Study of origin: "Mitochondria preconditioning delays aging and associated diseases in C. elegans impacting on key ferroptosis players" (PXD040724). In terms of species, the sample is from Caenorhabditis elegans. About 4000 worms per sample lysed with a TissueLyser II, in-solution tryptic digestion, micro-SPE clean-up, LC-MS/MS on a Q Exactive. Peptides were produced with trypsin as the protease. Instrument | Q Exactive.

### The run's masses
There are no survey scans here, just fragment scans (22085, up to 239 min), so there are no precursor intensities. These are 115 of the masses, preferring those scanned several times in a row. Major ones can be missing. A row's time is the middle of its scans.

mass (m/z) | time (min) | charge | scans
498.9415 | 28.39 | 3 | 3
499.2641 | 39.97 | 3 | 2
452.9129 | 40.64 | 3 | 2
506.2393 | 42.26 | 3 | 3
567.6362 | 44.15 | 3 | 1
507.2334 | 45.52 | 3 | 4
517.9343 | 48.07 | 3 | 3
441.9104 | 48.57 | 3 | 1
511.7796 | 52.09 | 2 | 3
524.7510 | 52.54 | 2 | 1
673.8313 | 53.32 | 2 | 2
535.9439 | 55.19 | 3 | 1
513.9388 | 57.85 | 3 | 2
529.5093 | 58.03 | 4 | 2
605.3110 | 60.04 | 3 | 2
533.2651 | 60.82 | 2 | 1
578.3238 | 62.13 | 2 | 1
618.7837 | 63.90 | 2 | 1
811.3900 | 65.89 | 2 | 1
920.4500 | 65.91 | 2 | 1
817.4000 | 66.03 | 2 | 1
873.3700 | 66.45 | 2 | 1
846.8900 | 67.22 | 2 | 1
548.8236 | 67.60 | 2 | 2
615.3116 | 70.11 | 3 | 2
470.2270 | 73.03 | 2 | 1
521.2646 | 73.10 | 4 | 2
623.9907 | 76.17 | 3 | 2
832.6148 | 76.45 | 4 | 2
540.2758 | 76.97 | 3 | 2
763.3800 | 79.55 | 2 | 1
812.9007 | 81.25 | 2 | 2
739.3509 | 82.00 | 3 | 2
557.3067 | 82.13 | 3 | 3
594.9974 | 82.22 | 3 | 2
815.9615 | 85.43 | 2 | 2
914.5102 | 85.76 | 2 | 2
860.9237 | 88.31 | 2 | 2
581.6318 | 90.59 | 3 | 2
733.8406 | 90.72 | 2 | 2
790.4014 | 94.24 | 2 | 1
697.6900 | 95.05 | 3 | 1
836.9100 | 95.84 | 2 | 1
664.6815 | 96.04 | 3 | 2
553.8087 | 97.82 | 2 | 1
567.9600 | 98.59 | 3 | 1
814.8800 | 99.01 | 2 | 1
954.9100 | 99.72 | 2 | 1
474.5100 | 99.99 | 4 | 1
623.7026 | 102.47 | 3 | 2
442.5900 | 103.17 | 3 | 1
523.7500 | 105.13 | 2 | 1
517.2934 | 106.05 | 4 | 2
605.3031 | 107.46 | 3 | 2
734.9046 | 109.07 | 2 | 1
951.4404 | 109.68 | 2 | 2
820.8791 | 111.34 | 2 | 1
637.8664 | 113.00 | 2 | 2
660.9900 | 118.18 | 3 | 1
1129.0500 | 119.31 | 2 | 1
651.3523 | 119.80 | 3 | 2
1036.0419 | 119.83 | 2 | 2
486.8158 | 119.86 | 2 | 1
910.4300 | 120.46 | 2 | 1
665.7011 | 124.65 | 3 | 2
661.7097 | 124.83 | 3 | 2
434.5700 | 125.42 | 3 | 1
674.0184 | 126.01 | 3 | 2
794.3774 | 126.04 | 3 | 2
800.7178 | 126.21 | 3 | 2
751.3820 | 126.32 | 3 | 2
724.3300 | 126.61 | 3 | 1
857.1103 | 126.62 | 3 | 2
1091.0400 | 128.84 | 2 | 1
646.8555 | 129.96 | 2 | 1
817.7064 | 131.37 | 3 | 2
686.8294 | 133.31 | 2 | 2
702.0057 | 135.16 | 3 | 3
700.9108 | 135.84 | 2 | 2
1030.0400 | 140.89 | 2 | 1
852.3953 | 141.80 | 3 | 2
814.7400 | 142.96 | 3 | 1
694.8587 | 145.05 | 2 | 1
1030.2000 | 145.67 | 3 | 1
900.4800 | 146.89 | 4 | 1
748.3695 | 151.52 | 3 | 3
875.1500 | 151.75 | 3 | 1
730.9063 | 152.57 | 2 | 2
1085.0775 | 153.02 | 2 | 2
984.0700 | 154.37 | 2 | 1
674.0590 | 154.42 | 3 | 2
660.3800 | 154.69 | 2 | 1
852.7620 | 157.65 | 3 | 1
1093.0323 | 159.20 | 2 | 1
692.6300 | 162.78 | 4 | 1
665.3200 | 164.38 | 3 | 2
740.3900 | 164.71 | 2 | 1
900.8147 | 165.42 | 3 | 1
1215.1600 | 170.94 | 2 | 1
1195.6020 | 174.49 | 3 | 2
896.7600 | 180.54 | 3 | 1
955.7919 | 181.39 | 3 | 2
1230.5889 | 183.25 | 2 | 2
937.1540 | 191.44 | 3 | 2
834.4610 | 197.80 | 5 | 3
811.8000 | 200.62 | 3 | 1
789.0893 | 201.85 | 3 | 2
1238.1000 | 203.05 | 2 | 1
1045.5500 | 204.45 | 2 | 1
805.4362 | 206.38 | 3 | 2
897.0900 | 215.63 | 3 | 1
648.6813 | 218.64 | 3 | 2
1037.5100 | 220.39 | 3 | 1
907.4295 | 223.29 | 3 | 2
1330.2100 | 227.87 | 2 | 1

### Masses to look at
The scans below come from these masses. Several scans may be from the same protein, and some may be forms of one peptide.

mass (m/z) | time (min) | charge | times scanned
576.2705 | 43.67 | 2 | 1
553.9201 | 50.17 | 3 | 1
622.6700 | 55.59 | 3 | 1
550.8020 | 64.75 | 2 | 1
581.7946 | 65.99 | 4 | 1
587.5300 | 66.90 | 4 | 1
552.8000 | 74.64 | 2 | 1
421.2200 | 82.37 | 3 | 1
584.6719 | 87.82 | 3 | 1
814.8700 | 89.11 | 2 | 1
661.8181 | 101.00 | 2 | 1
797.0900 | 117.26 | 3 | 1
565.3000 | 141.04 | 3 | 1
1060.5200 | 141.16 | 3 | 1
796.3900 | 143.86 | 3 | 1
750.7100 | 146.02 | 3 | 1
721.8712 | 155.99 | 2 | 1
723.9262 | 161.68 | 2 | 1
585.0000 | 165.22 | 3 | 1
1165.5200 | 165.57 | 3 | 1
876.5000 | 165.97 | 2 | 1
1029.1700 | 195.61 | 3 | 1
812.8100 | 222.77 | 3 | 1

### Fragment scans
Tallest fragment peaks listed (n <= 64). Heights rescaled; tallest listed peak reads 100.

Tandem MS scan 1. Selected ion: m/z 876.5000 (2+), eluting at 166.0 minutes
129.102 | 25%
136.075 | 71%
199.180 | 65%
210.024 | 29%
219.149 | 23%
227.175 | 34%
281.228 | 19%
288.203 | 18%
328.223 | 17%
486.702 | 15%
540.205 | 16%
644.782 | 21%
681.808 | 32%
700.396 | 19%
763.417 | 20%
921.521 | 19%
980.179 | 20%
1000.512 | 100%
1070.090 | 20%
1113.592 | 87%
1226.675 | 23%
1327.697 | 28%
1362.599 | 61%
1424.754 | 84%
Match: IITPTLLSEYAYVLR
ID confidence: 0.90
Source protein: tRNA (guanine-N(7)-)-methyltransferase (metl-1, Q23126)
Ion assignments: 1000.512 y8; 1113.592 y9; 136.075 imm(Y); 199.180 a2; 227.175 b2; 1226.675 y10; 763.417 y13++; 288.203 y2; 328.223 b3

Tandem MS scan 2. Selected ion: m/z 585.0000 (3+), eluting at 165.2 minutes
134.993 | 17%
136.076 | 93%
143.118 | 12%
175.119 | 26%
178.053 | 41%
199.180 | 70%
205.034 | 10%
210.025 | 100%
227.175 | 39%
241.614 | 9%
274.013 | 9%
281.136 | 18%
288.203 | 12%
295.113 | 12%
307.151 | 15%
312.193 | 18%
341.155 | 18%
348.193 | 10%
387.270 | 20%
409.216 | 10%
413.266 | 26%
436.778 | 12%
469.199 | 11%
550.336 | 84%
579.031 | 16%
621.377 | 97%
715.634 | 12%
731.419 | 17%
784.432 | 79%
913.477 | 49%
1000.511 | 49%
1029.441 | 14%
Match: IITPTLLSEYAYVLR selected as M+1
ID confidence: 0.99
Source protein: tRNA (guanine-N(7)-)-methyltransferase (metl-1, Q23126)
Ion assignments: 621.377 y5; 136.076 imm(Y); 550.336 y4; 784.432 y6; 199.180 a2; 1000.511 y8; 913.477 y7; 227.175 b2; 175.119 y1; 387.270 y3; 312.193 internal ITP; 288.203 y2

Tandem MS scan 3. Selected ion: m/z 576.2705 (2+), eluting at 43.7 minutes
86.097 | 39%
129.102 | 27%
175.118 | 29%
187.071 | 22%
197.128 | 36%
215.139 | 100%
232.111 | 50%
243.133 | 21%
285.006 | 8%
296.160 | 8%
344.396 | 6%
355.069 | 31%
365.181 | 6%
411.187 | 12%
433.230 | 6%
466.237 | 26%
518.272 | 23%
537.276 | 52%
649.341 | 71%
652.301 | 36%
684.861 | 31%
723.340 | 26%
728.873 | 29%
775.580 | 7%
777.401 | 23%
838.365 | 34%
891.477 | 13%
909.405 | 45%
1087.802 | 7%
Match: ELADADAGAYR
ID confidence: 0.99
Source protein: Disorganized muscle protein 1 (dim-1, Q18066)
Ion assignments: 215.139 a2; 537.276 y5; 909.405 y9; 86.097 imm(L/I); 652.301 y6; 838.365 y8; 175.118 y1; 466.237 y4; 723.340 y7; 187.071 internal AD; 243.133 b2; 411.187 b4-H2O; 296.160 b3-H2O

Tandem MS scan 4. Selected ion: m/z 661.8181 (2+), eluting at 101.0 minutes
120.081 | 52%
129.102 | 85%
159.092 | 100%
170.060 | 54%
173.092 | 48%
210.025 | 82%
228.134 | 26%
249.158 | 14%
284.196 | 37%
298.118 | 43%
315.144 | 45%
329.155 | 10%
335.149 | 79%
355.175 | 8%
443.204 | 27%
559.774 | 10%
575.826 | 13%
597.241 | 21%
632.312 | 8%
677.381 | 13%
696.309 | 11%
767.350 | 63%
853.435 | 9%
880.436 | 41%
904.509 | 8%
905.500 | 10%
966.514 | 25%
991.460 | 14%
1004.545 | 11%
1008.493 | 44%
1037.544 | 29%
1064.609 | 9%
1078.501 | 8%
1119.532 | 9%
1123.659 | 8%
Match: WQQIAVFDC(+57.02)R
ID confidence: 0.99
Source protein: UPF0587 protein F46B6.12 (F46B6.12, Q9BI88)
Ion assignments: 159.092 imm(W); 335.149 y2; 767.350 y6; 120.081 imm(F); 315.144 b2; 1008.493 y8; 298.118 b2-NH3; 880.436 y7; 284.196 internal IAV; 443.204 b3; 597.241 y4; 991.460 y8-NH3; 696.309 y5; 559.774 y9-H2O++; 1119.532 y9-NH3

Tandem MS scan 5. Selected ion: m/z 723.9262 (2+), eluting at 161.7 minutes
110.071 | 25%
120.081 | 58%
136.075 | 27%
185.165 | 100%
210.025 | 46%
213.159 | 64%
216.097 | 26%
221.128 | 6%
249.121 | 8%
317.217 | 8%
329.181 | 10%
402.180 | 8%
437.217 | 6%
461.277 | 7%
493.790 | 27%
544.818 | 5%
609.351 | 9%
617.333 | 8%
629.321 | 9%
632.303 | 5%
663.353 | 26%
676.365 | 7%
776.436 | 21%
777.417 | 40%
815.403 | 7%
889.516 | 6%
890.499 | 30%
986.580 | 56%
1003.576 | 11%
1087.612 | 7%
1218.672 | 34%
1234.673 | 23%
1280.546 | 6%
Match: IVFTPLLGLNGFR
ID confidence: 0.99
Source protein: U6 snRNA-specific terminal uridylyltransferase (usip-1, Q23652)
Ion assignments: 185.165 a2; 213.159 b2; 120.081 imm(F); 986.580 y9; 493.790 y9++; 663.353 y6; 1234.673 y11; 776.436 y7; 249.121 internal FT; 1087.612 y10; 461.277 b4; 221.128 internal FT-CO; 889.516 y8

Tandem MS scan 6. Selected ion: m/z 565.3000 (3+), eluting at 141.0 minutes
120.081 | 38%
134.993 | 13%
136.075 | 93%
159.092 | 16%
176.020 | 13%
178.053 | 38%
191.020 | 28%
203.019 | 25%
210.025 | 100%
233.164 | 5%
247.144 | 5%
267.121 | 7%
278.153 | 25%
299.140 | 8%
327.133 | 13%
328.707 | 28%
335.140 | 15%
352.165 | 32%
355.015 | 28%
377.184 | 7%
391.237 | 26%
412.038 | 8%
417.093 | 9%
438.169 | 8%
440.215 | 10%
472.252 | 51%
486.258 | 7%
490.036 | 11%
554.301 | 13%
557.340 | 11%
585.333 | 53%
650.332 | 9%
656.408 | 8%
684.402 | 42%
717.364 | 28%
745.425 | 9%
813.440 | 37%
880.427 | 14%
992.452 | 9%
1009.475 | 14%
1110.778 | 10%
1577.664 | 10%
Match: SIRDIVEYYYLMK selected as M+1
ID confidence: 0.99
Source protein: DIOX_N domain-containing protein (lin-40, O61907)
Ion assignments: 136.075 imm(Y); 585.333 b5; 472.252 b4; 684.402 b6; 813.440 b7; 717.364 y5; 391.237 y3; 278.153 y2; 880.427 y6; 1009.475 y7; 554.301 y4; 327.133 internal YY; 557.340 a5; 440.215 internal YYL; 992.452 y7-NH3; 299.140 internal YY-CO; 656.408 a6

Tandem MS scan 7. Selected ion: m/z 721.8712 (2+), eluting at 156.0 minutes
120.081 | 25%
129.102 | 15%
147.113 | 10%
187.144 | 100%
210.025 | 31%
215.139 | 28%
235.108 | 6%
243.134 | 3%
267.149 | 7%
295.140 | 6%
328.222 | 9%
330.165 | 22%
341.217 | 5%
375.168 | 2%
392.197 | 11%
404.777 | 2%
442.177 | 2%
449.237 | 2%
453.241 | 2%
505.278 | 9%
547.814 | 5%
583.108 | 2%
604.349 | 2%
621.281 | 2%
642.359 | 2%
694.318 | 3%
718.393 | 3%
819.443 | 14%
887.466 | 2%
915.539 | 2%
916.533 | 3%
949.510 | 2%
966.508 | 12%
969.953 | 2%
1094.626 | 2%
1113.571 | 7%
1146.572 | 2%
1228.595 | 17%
Match: TIDFFTNVLNMK
ID confidence: 0.99
Source protein: Glyoxalase 1 (glod-4, Q09253)
Ion assignments: 187.144 a2; 215.139 b2; 120.081 imm(F); 330.165 b3; 1228.595 y10; 129.102 y1-H2O; 819.443 y7; 966.508 y8; 392.197 y3; 147.113 y1; 505.278 y4; 1113.571 y9; 718.393 y6; 604.349 y5; 375.168 y3-NH3

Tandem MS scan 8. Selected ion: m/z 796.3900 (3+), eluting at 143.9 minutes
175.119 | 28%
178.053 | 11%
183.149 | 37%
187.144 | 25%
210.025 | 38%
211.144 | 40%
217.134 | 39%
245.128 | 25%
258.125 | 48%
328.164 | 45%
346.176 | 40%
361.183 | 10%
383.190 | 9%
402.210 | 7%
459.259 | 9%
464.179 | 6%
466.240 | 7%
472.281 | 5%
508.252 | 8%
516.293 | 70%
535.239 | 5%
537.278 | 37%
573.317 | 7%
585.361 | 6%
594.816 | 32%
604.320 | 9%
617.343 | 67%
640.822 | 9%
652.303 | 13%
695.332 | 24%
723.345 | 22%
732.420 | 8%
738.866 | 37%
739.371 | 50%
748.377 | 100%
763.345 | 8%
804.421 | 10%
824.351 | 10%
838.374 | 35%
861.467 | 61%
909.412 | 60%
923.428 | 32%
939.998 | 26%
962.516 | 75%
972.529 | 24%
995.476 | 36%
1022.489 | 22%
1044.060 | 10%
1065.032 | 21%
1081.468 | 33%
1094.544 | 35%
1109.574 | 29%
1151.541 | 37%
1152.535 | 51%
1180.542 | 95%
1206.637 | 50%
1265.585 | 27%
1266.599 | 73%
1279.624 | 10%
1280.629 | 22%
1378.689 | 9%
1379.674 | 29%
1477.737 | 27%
Relative to scan 3, the neutral mass is about 1235.62 Da heavier. Shared peaks include scan 3's y1, y4, y5, y6, y7, y8 and y9.
Match: GSDSYSAILTIKELADADAGAYR
ID confidence: 0.90
Source protein: Disorganized muscle protein 1 (dim-1, Q18066)
Ion assignments: 748.377 y21+++; 909.412 y9; 1152.535 y11 13C; 739.371 y14-NH3++ 13C; 738.866 y14-NH3++; 1151.541 y11; 537.278 y5; 995.476 b10; 838.374 y8; 175.119 y1; 1022.489 y10; 723.345 y7; 652.303 y6; 1279.624 y12; 466.240 y4

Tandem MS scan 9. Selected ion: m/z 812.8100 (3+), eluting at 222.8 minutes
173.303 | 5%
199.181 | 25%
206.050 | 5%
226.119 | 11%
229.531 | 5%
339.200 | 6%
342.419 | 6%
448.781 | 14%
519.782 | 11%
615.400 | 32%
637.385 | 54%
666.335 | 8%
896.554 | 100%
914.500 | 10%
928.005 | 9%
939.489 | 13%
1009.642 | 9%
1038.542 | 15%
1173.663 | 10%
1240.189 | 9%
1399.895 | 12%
Match: LLEAASPEQVLLYLPQLVQALK
ID confidence: 0.60
Source protein: Phosphatidylinositol 3-kinase catalytic subunit type 3 (vps-34, Q9TXI7), if the peptide is right
Ion assignments: 896.554 y8; 199.181 a2; 1038.542 b10; 448.781 y8++; 226.119 internal PQ; 1009.642 y9; 339.200 internal LPQ

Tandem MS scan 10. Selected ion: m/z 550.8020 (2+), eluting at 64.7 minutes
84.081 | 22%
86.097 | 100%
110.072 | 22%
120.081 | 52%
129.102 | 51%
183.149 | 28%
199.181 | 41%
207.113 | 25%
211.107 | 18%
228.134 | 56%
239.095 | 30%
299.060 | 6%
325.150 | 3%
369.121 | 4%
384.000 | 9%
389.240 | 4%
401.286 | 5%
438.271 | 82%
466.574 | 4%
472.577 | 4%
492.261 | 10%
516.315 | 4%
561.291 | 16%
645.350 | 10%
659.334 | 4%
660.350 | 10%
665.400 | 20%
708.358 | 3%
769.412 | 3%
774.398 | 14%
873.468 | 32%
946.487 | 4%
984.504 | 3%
Match: VQVNVGDLEK
ID confidence: 0.99
Source protein: Glyoxalase 1 (glod-4, Q09253)
Ion assignments: 86.097 imm(L/I); 228.134 b2; 129.102 y1-H2O; 873.468 y8; 84.081 imm(K-NH3); 211.107 b2-NH3; 561.291 y5; 774.398 y7; 660.350 y6; 492.261 y9-H2O++; 389.240 y3; 984.504 y9-NH3

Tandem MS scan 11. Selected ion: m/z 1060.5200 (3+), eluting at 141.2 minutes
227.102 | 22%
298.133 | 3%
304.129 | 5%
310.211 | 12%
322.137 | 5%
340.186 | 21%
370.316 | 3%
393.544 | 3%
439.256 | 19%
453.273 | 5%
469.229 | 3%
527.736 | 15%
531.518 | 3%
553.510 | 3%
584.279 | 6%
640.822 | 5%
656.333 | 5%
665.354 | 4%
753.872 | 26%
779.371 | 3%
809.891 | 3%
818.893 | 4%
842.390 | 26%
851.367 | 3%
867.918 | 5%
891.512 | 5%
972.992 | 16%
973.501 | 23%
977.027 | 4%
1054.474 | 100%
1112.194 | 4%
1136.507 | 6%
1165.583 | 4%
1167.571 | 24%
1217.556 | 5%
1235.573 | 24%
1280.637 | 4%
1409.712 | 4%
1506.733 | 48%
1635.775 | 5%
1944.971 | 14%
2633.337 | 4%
Match: YASIC(+57.02)QQNGLVPIVEPEILPDGEHC(+57.02)LAR selected as M+1
ID confidence: 0.90
Source protein: Fructose-bisphosphate aldolase 1 (aldo-1, P54216)
Ion assignments: 1054.474 y9; 1506.733 y13; 753.872 y13++; 842.390 y7; 1167.571 y10; 973.501 y17++ 13C; 227.102 internal EP; 340.186 internal PEI; 439.256 internal PIVE; 972.992 y17++; 527.736 y9++; 1944.971 y17; 310.211 internal LVP; 584.279 y10++; 322.137 b3; 304.129 b3-H2O; 1635.775 y14; 656.333 y5; 640.822 y11++; 867.918 y15++; 1217.556 b11-NH3; 1280.637 y11; 469.229 internal EPEI; 851.367 b7; 809.891 y14-NH3++

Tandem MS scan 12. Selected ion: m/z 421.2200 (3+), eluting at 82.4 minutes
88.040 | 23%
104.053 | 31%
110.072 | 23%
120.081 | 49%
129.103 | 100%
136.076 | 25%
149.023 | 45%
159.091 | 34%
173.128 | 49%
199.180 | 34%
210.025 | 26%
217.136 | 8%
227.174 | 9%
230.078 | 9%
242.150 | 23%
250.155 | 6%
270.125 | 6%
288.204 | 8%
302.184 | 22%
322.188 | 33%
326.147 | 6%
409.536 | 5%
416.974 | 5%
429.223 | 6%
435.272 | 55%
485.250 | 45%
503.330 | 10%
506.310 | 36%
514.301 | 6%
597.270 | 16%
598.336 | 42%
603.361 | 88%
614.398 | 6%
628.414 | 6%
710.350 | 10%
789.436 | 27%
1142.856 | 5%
Match: NDGGKWPAIFR selected as M+1
ID confidence: 0.98
Source protein: tRNA (guanine-N(7)-)-methyltransferase (metl-1, Q23126)
Ion assignments: 603.361 y5; 435.272 y3; 120.081 imm(F); 506.310 y4; 159.091 imm(W); 322.188 y2; 789.436 y6; 88.040 imm(D); 302.184 y5++; 230.078 b2; 429.223 internal GGKW

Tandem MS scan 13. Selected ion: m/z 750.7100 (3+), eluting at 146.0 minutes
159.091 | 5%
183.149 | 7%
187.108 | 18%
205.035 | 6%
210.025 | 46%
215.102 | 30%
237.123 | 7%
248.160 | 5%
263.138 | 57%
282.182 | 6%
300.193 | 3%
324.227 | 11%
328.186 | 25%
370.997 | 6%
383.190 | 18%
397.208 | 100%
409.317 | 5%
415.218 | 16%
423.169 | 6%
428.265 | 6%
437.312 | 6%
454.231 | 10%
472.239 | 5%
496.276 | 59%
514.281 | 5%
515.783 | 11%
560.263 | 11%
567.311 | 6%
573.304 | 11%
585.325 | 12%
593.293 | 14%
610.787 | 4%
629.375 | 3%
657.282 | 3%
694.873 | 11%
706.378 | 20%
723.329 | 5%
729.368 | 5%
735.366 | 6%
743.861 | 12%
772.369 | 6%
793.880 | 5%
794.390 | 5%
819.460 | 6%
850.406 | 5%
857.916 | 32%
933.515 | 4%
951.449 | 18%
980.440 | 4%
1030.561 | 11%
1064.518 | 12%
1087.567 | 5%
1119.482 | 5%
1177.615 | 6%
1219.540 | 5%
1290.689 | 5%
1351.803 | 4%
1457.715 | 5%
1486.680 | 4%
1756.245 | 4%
Match: unidentified

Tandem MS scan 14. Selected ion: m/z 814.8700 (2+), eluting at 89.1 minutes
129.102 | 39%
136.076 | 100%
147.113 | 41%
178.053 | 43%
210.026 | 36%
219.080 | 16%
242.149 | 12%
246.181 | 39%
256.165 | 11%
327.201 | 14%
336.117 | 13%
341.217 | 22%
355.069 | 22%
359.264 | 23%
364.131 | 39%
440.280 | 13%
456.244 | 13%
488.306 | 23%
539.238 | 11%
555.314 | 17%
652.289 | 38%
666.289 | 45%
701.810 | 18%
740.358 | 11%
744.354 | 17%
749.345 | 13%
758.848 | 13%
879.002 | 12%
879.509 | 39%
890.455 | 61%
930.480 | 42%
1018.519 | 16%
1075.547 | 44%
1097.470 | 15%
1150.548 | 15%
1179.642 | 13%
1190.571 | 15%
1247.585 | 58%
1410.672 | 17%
Match: MSYGDGQC(+57.02)ELEIVK
ID confidence: 0.99
Source protein: Glyoxalase 1 (glod-4, Q09253)
Ion assignments: 136.076 imm(Y); 890.455 y7; 1247.585 y11; 1075.547 y9; 147.113 y1; 129.102 y1-H2O; 364.131 b3-H2O; 246.181 y2; 488.306 y4; 359.264 y3; 219.080 b2; 1018.519 y8; 1190.571 y10; 749.345 y13++; 336.117 internal YGD

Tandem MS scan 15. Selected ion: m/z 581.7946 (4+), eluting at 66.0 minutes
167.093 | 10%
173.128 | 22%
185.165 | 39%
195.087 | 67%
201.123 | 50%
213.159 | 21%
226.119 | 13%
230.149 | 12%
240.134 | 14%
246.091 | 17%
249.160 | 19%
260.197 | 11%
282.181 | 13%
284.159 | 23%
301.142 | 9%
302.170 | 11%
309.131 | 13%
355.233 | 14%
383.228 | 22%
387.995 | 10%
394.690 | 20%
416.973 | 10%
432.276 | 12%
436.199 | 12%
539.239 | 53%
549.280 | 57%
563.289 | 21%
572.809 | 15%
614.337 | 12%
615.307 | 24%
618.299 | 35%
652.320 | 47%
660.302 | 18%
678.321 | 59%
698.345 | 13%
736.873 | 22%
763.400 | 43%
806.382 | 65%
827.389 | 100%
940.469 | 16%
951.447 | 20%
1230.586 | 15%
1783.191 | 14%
Match: GHNMVLVTKDPTMHAEMTAIK
ID confidence: 0.90
Source protein: CMP/dCMP-type deaminase domain-containing protein (CELE_Y48A6B.7, Q9XXD0)
Ion assignments: 195.087 b2; 539.239 b5; 652.320 b6; 763.400 y7; 615.307 y11++; 736.873 y13++; 309.131 b3; 432.276 y4; 260.197 y2; 167.093 a2
Looks chimeric with: SERVPEEIQEIC(+57.02)TR (3+, m/z 582.62): 436.199 y3; 549.280 y4; 678.321 y5; 698.345 b6; 806.382 y6; 827.389 b7; 940.469 b8

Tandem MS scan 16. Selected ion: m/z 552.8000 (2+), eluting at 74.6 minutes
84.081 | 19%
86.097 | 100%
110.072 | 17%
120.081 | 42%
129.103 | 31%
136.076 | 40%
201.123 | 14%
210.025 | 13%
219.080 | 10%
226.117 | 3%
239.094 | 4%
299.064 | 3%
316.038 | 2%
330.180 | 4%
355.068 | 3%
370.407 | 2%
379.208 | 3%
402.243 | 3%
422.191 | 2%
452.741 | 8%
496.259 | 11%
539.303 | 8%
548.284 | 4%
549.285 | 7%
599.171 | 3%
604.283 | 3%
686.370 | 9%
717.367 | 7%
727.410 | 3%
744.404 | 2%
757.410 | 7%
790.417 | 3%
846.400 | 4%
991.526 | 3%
Match: LSFAFHVQR
ID confidence: 0.99
Source protein: Probable rho GDP-dissociation inhibitor (rhi-1, Q20496)
Ion assignments: 86.097 imm(L/I); 120.081 imm(F); 110.072 imm(H); 201.123 b2; 496.259 y8++; 686.370 y5; 539.303 y4; 452.741 y7++; 757.410 y6; 330.180 b3-H2O; 548.284 b5-H2O; 402.243 y3; 379.208 y6++

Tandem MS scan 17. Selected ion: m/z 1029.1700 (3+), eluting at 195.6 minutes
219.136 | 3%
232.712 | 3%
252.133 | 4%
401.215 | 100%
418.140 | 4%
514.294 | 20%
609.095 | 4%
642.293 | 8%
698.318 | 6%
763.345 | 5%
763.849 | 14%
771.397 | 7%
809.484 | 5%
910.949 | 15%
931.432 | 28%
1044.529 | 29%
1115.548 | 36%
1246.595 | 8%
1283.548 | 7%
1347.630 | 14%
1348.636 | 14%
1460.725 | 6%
Match: TSQPHFNNDELLEVLTMAIC(+57.02)QELPER selected as M+1
ID confidence: 0.90
Source protein: U6 snRNA-specific terminal uridylyltransferase (usip-1, Q23652)
Ion assignments: 401.215 y3; 1115.548 y9; 1044.529 y8; 931.432 y7; 514.294 y4; 910.949 b16-H2O++; 1348.636 y11 13C; 1347.630 y11; 763.849 b13++ 13C; 642.293 b11++; 1246.595 y10; 771.397 y6; 1283.548 b11; 1460.725 y12; 698.318 b6; 763.345 b13++; 418.140 internal C(+57.02)QE

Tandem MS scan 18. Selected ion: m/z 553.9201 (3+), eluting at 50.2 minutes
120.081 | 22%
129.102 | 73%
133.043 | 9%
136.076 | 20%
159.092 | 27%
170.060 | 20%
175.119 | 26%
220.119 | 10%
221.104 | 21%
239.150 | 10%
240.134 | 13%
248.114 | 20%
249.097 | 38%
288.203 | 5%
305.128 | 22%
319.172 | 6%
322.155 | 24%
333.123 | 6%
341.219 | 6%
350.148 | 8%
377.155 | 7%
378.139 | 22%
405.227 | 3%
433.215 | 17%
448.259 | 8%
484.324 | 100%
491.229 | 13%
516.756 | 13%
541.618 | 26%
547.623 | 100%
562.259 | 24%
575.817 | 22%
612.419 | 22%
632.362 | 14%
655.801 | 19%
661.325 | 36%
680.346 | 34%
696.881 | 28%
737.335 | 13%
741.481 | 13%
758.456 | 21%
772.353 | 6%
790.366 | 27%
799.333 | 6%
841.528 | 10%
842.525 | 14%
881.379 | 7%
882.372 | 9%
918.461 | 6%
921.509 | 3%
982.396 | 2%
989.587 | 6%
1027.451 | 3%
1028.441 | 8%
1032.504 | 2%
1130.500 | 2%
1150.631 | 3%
Match: WYYDNKEVENSGR
ID confidence: 0.99
Source protein: Disorganized muscle protein 1 (dim-1, Q18066)
Ion assignments: 661.325 y6; 159.092 imm(W); 790.366 y7; 175.119 y1; 562.259 y5; 322.155 a2; 136.076 imm(Y); 655.801 y11++; 433.215 y4; 516.756 y9++; 737.335 y12++; 350.148 b2; 319.172 y3; 918.461 y8; 772.353 y7-H2O; 1032.504 y9; 1130.500 y10-NH3; 982.396 b7-NH3

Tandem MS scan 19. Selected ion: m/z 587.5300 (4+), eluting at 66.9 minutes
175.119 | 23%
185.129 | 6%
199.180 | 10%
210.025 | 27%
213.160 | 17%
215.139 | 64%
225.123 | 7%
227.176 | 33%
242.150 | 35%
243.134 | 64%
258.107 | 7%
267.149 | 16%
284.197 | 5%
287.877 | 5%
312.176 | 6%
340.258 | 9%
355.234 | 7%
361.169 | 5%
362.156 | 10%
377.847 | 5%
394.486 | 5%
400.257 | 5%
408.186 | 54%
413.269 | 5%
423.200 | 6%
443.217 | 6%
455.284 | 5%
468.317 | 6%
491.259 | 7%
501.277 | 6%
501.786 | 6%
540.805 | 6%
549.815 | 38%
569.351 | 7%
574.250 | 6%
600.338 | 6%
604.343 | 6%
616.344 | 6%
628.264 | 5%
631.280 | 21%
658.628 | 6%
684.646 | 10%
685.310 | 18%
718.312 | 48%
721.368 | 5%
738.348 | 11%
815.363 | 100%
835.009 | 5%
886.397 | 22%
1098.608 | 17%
Match: LEIQEYKSPNEEAPSGMMHR selected as M+1
ID confidence: 0.85
Source protein: Probable rho GDP-dissociation inhibitor (rhi-1, Q20496)
Ion assignments: 815.363 y7; 215.139 a2; 243.134 b2; 408.186 y7++; 718.312 y6; 242.150 internal IQ; 175.119 y1; 886.397 y8; 631.280 y5; 258.107 internal QE; 225.123 b2-H2O; 312.176 y2; 443.217 y3

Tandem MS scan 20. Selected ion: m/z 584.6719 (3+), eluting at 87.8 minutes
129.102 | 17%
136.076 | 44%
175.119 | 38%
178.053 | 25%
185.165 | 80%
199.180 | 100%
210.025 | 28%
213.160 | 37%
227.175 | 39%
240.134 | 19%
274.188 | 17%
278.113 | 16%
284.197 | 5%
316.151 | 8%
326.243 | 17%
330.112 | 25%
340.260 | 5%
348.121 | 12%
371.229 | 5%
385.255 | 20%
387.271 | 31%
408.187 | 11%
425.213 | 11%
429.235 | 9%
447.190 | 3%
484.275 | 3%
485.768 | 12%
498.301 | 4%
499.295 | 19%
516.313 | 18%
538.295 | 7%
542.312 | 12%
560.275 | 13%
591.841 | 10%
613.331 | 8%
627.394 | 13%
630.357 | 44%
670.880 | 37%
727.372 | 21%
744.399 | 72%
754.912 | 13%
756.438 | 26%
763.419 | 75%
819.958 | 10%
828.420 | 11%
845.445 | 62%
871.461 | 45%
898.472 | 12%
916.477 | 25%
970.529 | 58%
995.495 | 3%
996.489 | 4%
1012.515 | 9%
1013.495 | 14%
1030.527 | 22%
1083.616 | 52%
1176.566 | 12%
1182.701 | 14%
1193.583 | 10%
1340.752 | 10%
Match: LLGQGTVIVDEKNPLR
ID confidence: 0.99
Source protein: Probable rho GDP-dissociation inhibitor (rhi-1, Q20496)
Ion assignments: 199.180 a2; 763.419 y14++; 970.529 y8; 1083.616 y9; 871.461 y7; 227.175 b2; 175.119 y1; 670.880 y12++; 756.438 y6; 385.255 y3; 499.295 y4; 627.394 y5; 754.912 y14-NH3++; 485.768 y8++; 542.312 y9++; 819.958 y15++; 1340.752 y12; 591.841 y10++; 284.197 b3; 371.229 internal GTVI
Looks chimeric with: IVDTMYNATNNELVR (3+, m/z 584.96): 213.160 b2; 274.188 y2; 387.271 y3; 429.235 b4; 516.313 y4; 560.275 b5; 630.357 y5; 744.399 y6; 845.445 y7; 916.477 y8; 1030.527 y9; 1193.583 y10

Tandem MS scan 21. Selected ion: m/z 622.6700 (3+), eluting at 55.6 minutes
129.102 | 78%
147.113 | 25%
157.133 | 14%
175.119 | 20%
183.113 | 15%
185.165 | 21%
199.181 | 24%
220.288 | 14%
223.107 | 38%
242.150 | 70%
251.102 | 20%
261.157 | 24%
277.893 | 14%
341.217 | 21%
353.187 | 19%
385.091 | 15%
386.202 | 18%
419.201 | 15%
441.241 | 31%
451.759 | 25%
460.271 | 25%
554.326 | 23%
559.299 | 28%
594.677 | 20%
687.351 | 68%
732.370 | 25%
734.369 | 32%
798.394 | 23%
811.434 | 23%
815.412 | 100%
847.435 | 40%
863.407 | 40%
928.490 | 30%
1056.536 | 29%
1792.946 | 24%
Match: IQAQIQQQIQQQQQR
ID confidence: 0.99
Source protein: DIOX_N domain-containing protein (lin-40, O61907)
Ion assignments: 815.412 y6; 242.150 b2; 687.351 y5; 441.241 b4; 928.490 y7; 1056.536 y8; 559.299 y4; 554.326 b5; 798.394 y6-NH3; 175.119 y1

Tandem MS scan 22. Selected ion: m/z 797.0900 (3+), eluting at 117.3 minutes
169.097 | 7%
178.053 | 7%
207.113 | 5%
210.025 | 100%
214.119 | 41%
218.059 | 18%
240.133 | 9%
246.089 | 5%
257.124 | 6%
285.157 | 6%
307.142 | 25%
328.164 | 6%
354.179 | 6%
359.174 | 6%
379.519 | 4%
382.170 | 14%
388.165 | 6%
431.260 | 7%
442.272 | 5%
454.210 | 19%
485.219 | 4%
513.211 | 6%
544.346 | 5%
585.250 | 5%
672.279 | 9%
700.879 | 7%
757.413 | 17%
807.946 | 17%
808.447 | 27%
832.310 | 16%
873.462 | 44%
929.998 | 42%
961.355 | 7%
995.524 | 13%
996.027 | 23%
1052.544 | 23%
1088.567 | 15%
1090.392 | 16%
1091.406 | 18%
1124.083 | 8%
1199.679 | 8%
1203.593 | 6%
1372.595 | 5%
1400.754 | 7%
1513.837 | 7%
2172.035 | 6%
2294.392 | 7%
Match: AAAANMLMTLNSGDKQNLLNVAK selected as M+1
ID confidence: 0.90
Close rivals: AAAAN(+0.98)MLMTLNSGDKQNLLNVAK (0.10)
Source protein: DIOX_N domain-containing protein (lin-40, O61907)
Ion assignments for the first candidate: 873.462 y16++; 929.998 y17++; 214.119 b3; 808.447 y15++ 13C; 1052.544 y19++; 996.027 y18++ 13C; 807.946 y15++; 757.413 y14++; 382.170 b5-NH3; 995.524 y18++; 1199.679 y11; 431.260 y4; 1400.754 y13; 1513.837 y14; 700.879 y13++; 328.164 internal AAAN; 359.174 internal NML; 257.124 internal AAN; 285.157 b4; 388.165 internal AANM; 513.211 b6-NH3; 544.346 y5

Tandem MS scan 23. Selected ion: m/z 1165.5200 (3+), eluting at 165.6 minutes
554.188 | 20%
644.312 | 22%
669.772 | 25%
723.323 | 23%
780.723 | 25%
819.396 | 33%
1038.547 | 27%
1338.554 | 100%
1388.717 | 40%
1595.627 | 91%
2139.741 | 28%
Match: ALGTFDLSGHILYTSC(+57.02)YPC(+57.02)PMC(+57.02)MGGC(+57.02)LWAR
ID confidence: 0.60
Source protein: CMP/dCMP-type deaminase domain-containing protein (CELE_Y48A6B.7, Q9XXD0), if the peptide is right
Ion assignments: 1338.554 y11; 1595.627 y13; 1388.717 b13; 819.396 y7; 669.772 y11++

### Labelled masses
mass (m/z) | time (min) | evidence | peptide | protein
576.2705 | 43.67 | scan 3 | ELADADAGAYR | dim-1
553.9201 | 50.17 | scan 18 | WYYDNKEVENSGR | dim-1
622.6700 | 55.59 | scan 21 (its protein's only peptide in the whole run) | IQAQIQQQIQQQQQR | lin-40 (rests on one peptide)
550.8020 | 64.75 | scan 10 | VQVNVGDLEK | glod-4
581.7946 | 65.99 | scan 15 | GHNMVLVTKDPTMHAEMTAIK | CMP/dCMP-type deaminase domain-containing protein (Q9XXD0)
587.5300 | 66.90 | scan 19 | LEIQEYKSPNEEAPSGMMHR selected as M+1 | rhi-1
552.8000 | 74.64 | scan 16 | LSFAFHVQR | rhi-1
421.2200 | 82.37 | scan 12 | NDGGKWPAIFR selected as M+1 | metl-1
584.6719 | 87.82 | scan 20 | LLGQGTVIVDEKNPLR | rhi-1
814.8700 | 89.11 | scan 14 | MSYGDGQC(+57.02)ELEIVK | glod-4
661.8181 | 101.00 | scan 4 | WQQIAVFDC(+57.02)R | F46B6.12
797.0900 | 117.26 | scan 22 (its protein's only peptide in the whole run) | AAAANMLMTLNSGDKQNLLNVAK selected as M+1 | lin-40 (rests on one peptide)
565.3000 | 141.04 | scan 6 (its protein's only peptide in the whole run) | SIRDIVEYYYLMK selected as M+1 | lin-40 (rests on one peptide)
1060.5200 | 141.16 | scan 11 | YASIC(+57.02)QQNGLVPIVEPEILPDGEHC(+57.02)LAR selected as M+1 | aldo-1
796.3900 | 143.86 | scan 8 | GSDSYSAILTIKELADADAGAYR | dim-1
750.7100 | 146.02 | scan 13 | unknown | -
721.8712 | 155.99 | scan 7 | TIDFFTNVLNMK | glod-4
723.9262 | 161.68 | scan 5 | IVFTPLLGLNGFR | usip-1
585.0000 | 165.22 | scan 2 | IITPTLLSEYAYVLR selected as M+1 | metl-1
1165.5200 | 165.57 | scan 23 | ALGTFDLSGHILYTSC(+57.02)YPC(+57.02)PMC(+57.02)MGGC(+57.02)LWAR (uncertain) | CMP/dCMP-type deaminase domain-containing protein (Q9XXD0), if the peptide is right
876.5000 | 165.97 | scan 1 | IITPTLLSEYAYVLR | metl-1
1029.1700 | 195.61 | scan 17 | TSQPHFNNDELLEVLTMAIC(+57.02)QELPER selected as M+1 | usip-1
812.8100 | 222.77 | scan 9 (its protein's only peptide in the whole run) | LLEAASPEQVLLYLPQLVQALK (uncertain) | vps-34, if the peptide is right (rests on one peptide)

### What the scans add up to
- Scans 1, 2 and 12: 2 peptides of tRNA (guanine-N(7)-)-methyltransferase (metl-1, Q23126). These scans cover residues 167-181 and 239-249 of its 256 residues.
- Scans 3, 8 and 18: 3 peptides of Disorganized muscle protein 1 (dim-1, Q18066). These scans cover residues 355-367 and 376-398 of its 640 residues.
- Scans 5 and 17: 2 peptides of U6 snRNA-specific terminal uridylyltransferase (usip-1, Q23652). These scans cover residues 95-107 and 117-142 of its 662 residues.
- Scans 6, 21 and 22: 3 peptides of DIOX_N domain-containing protein (lin-40, O61907). These scans cover residues 515-527, 679-701 and 725-739 of its 1022 residues.
- Scans 7, 10 and 14: 3 peptides of Glyoxalase 1 (glod-4, Q09253). These scans cover residues 18-29, 136-145 and 168-181 of its 281 residues.
- Scans 16, 19 and 20: 3 peptides of Probable rho GDP-dissociation inhibitor (rhi-1, Q20496). These scans cover residues 44-59, 102-110 and 143-162 of its 191 residues.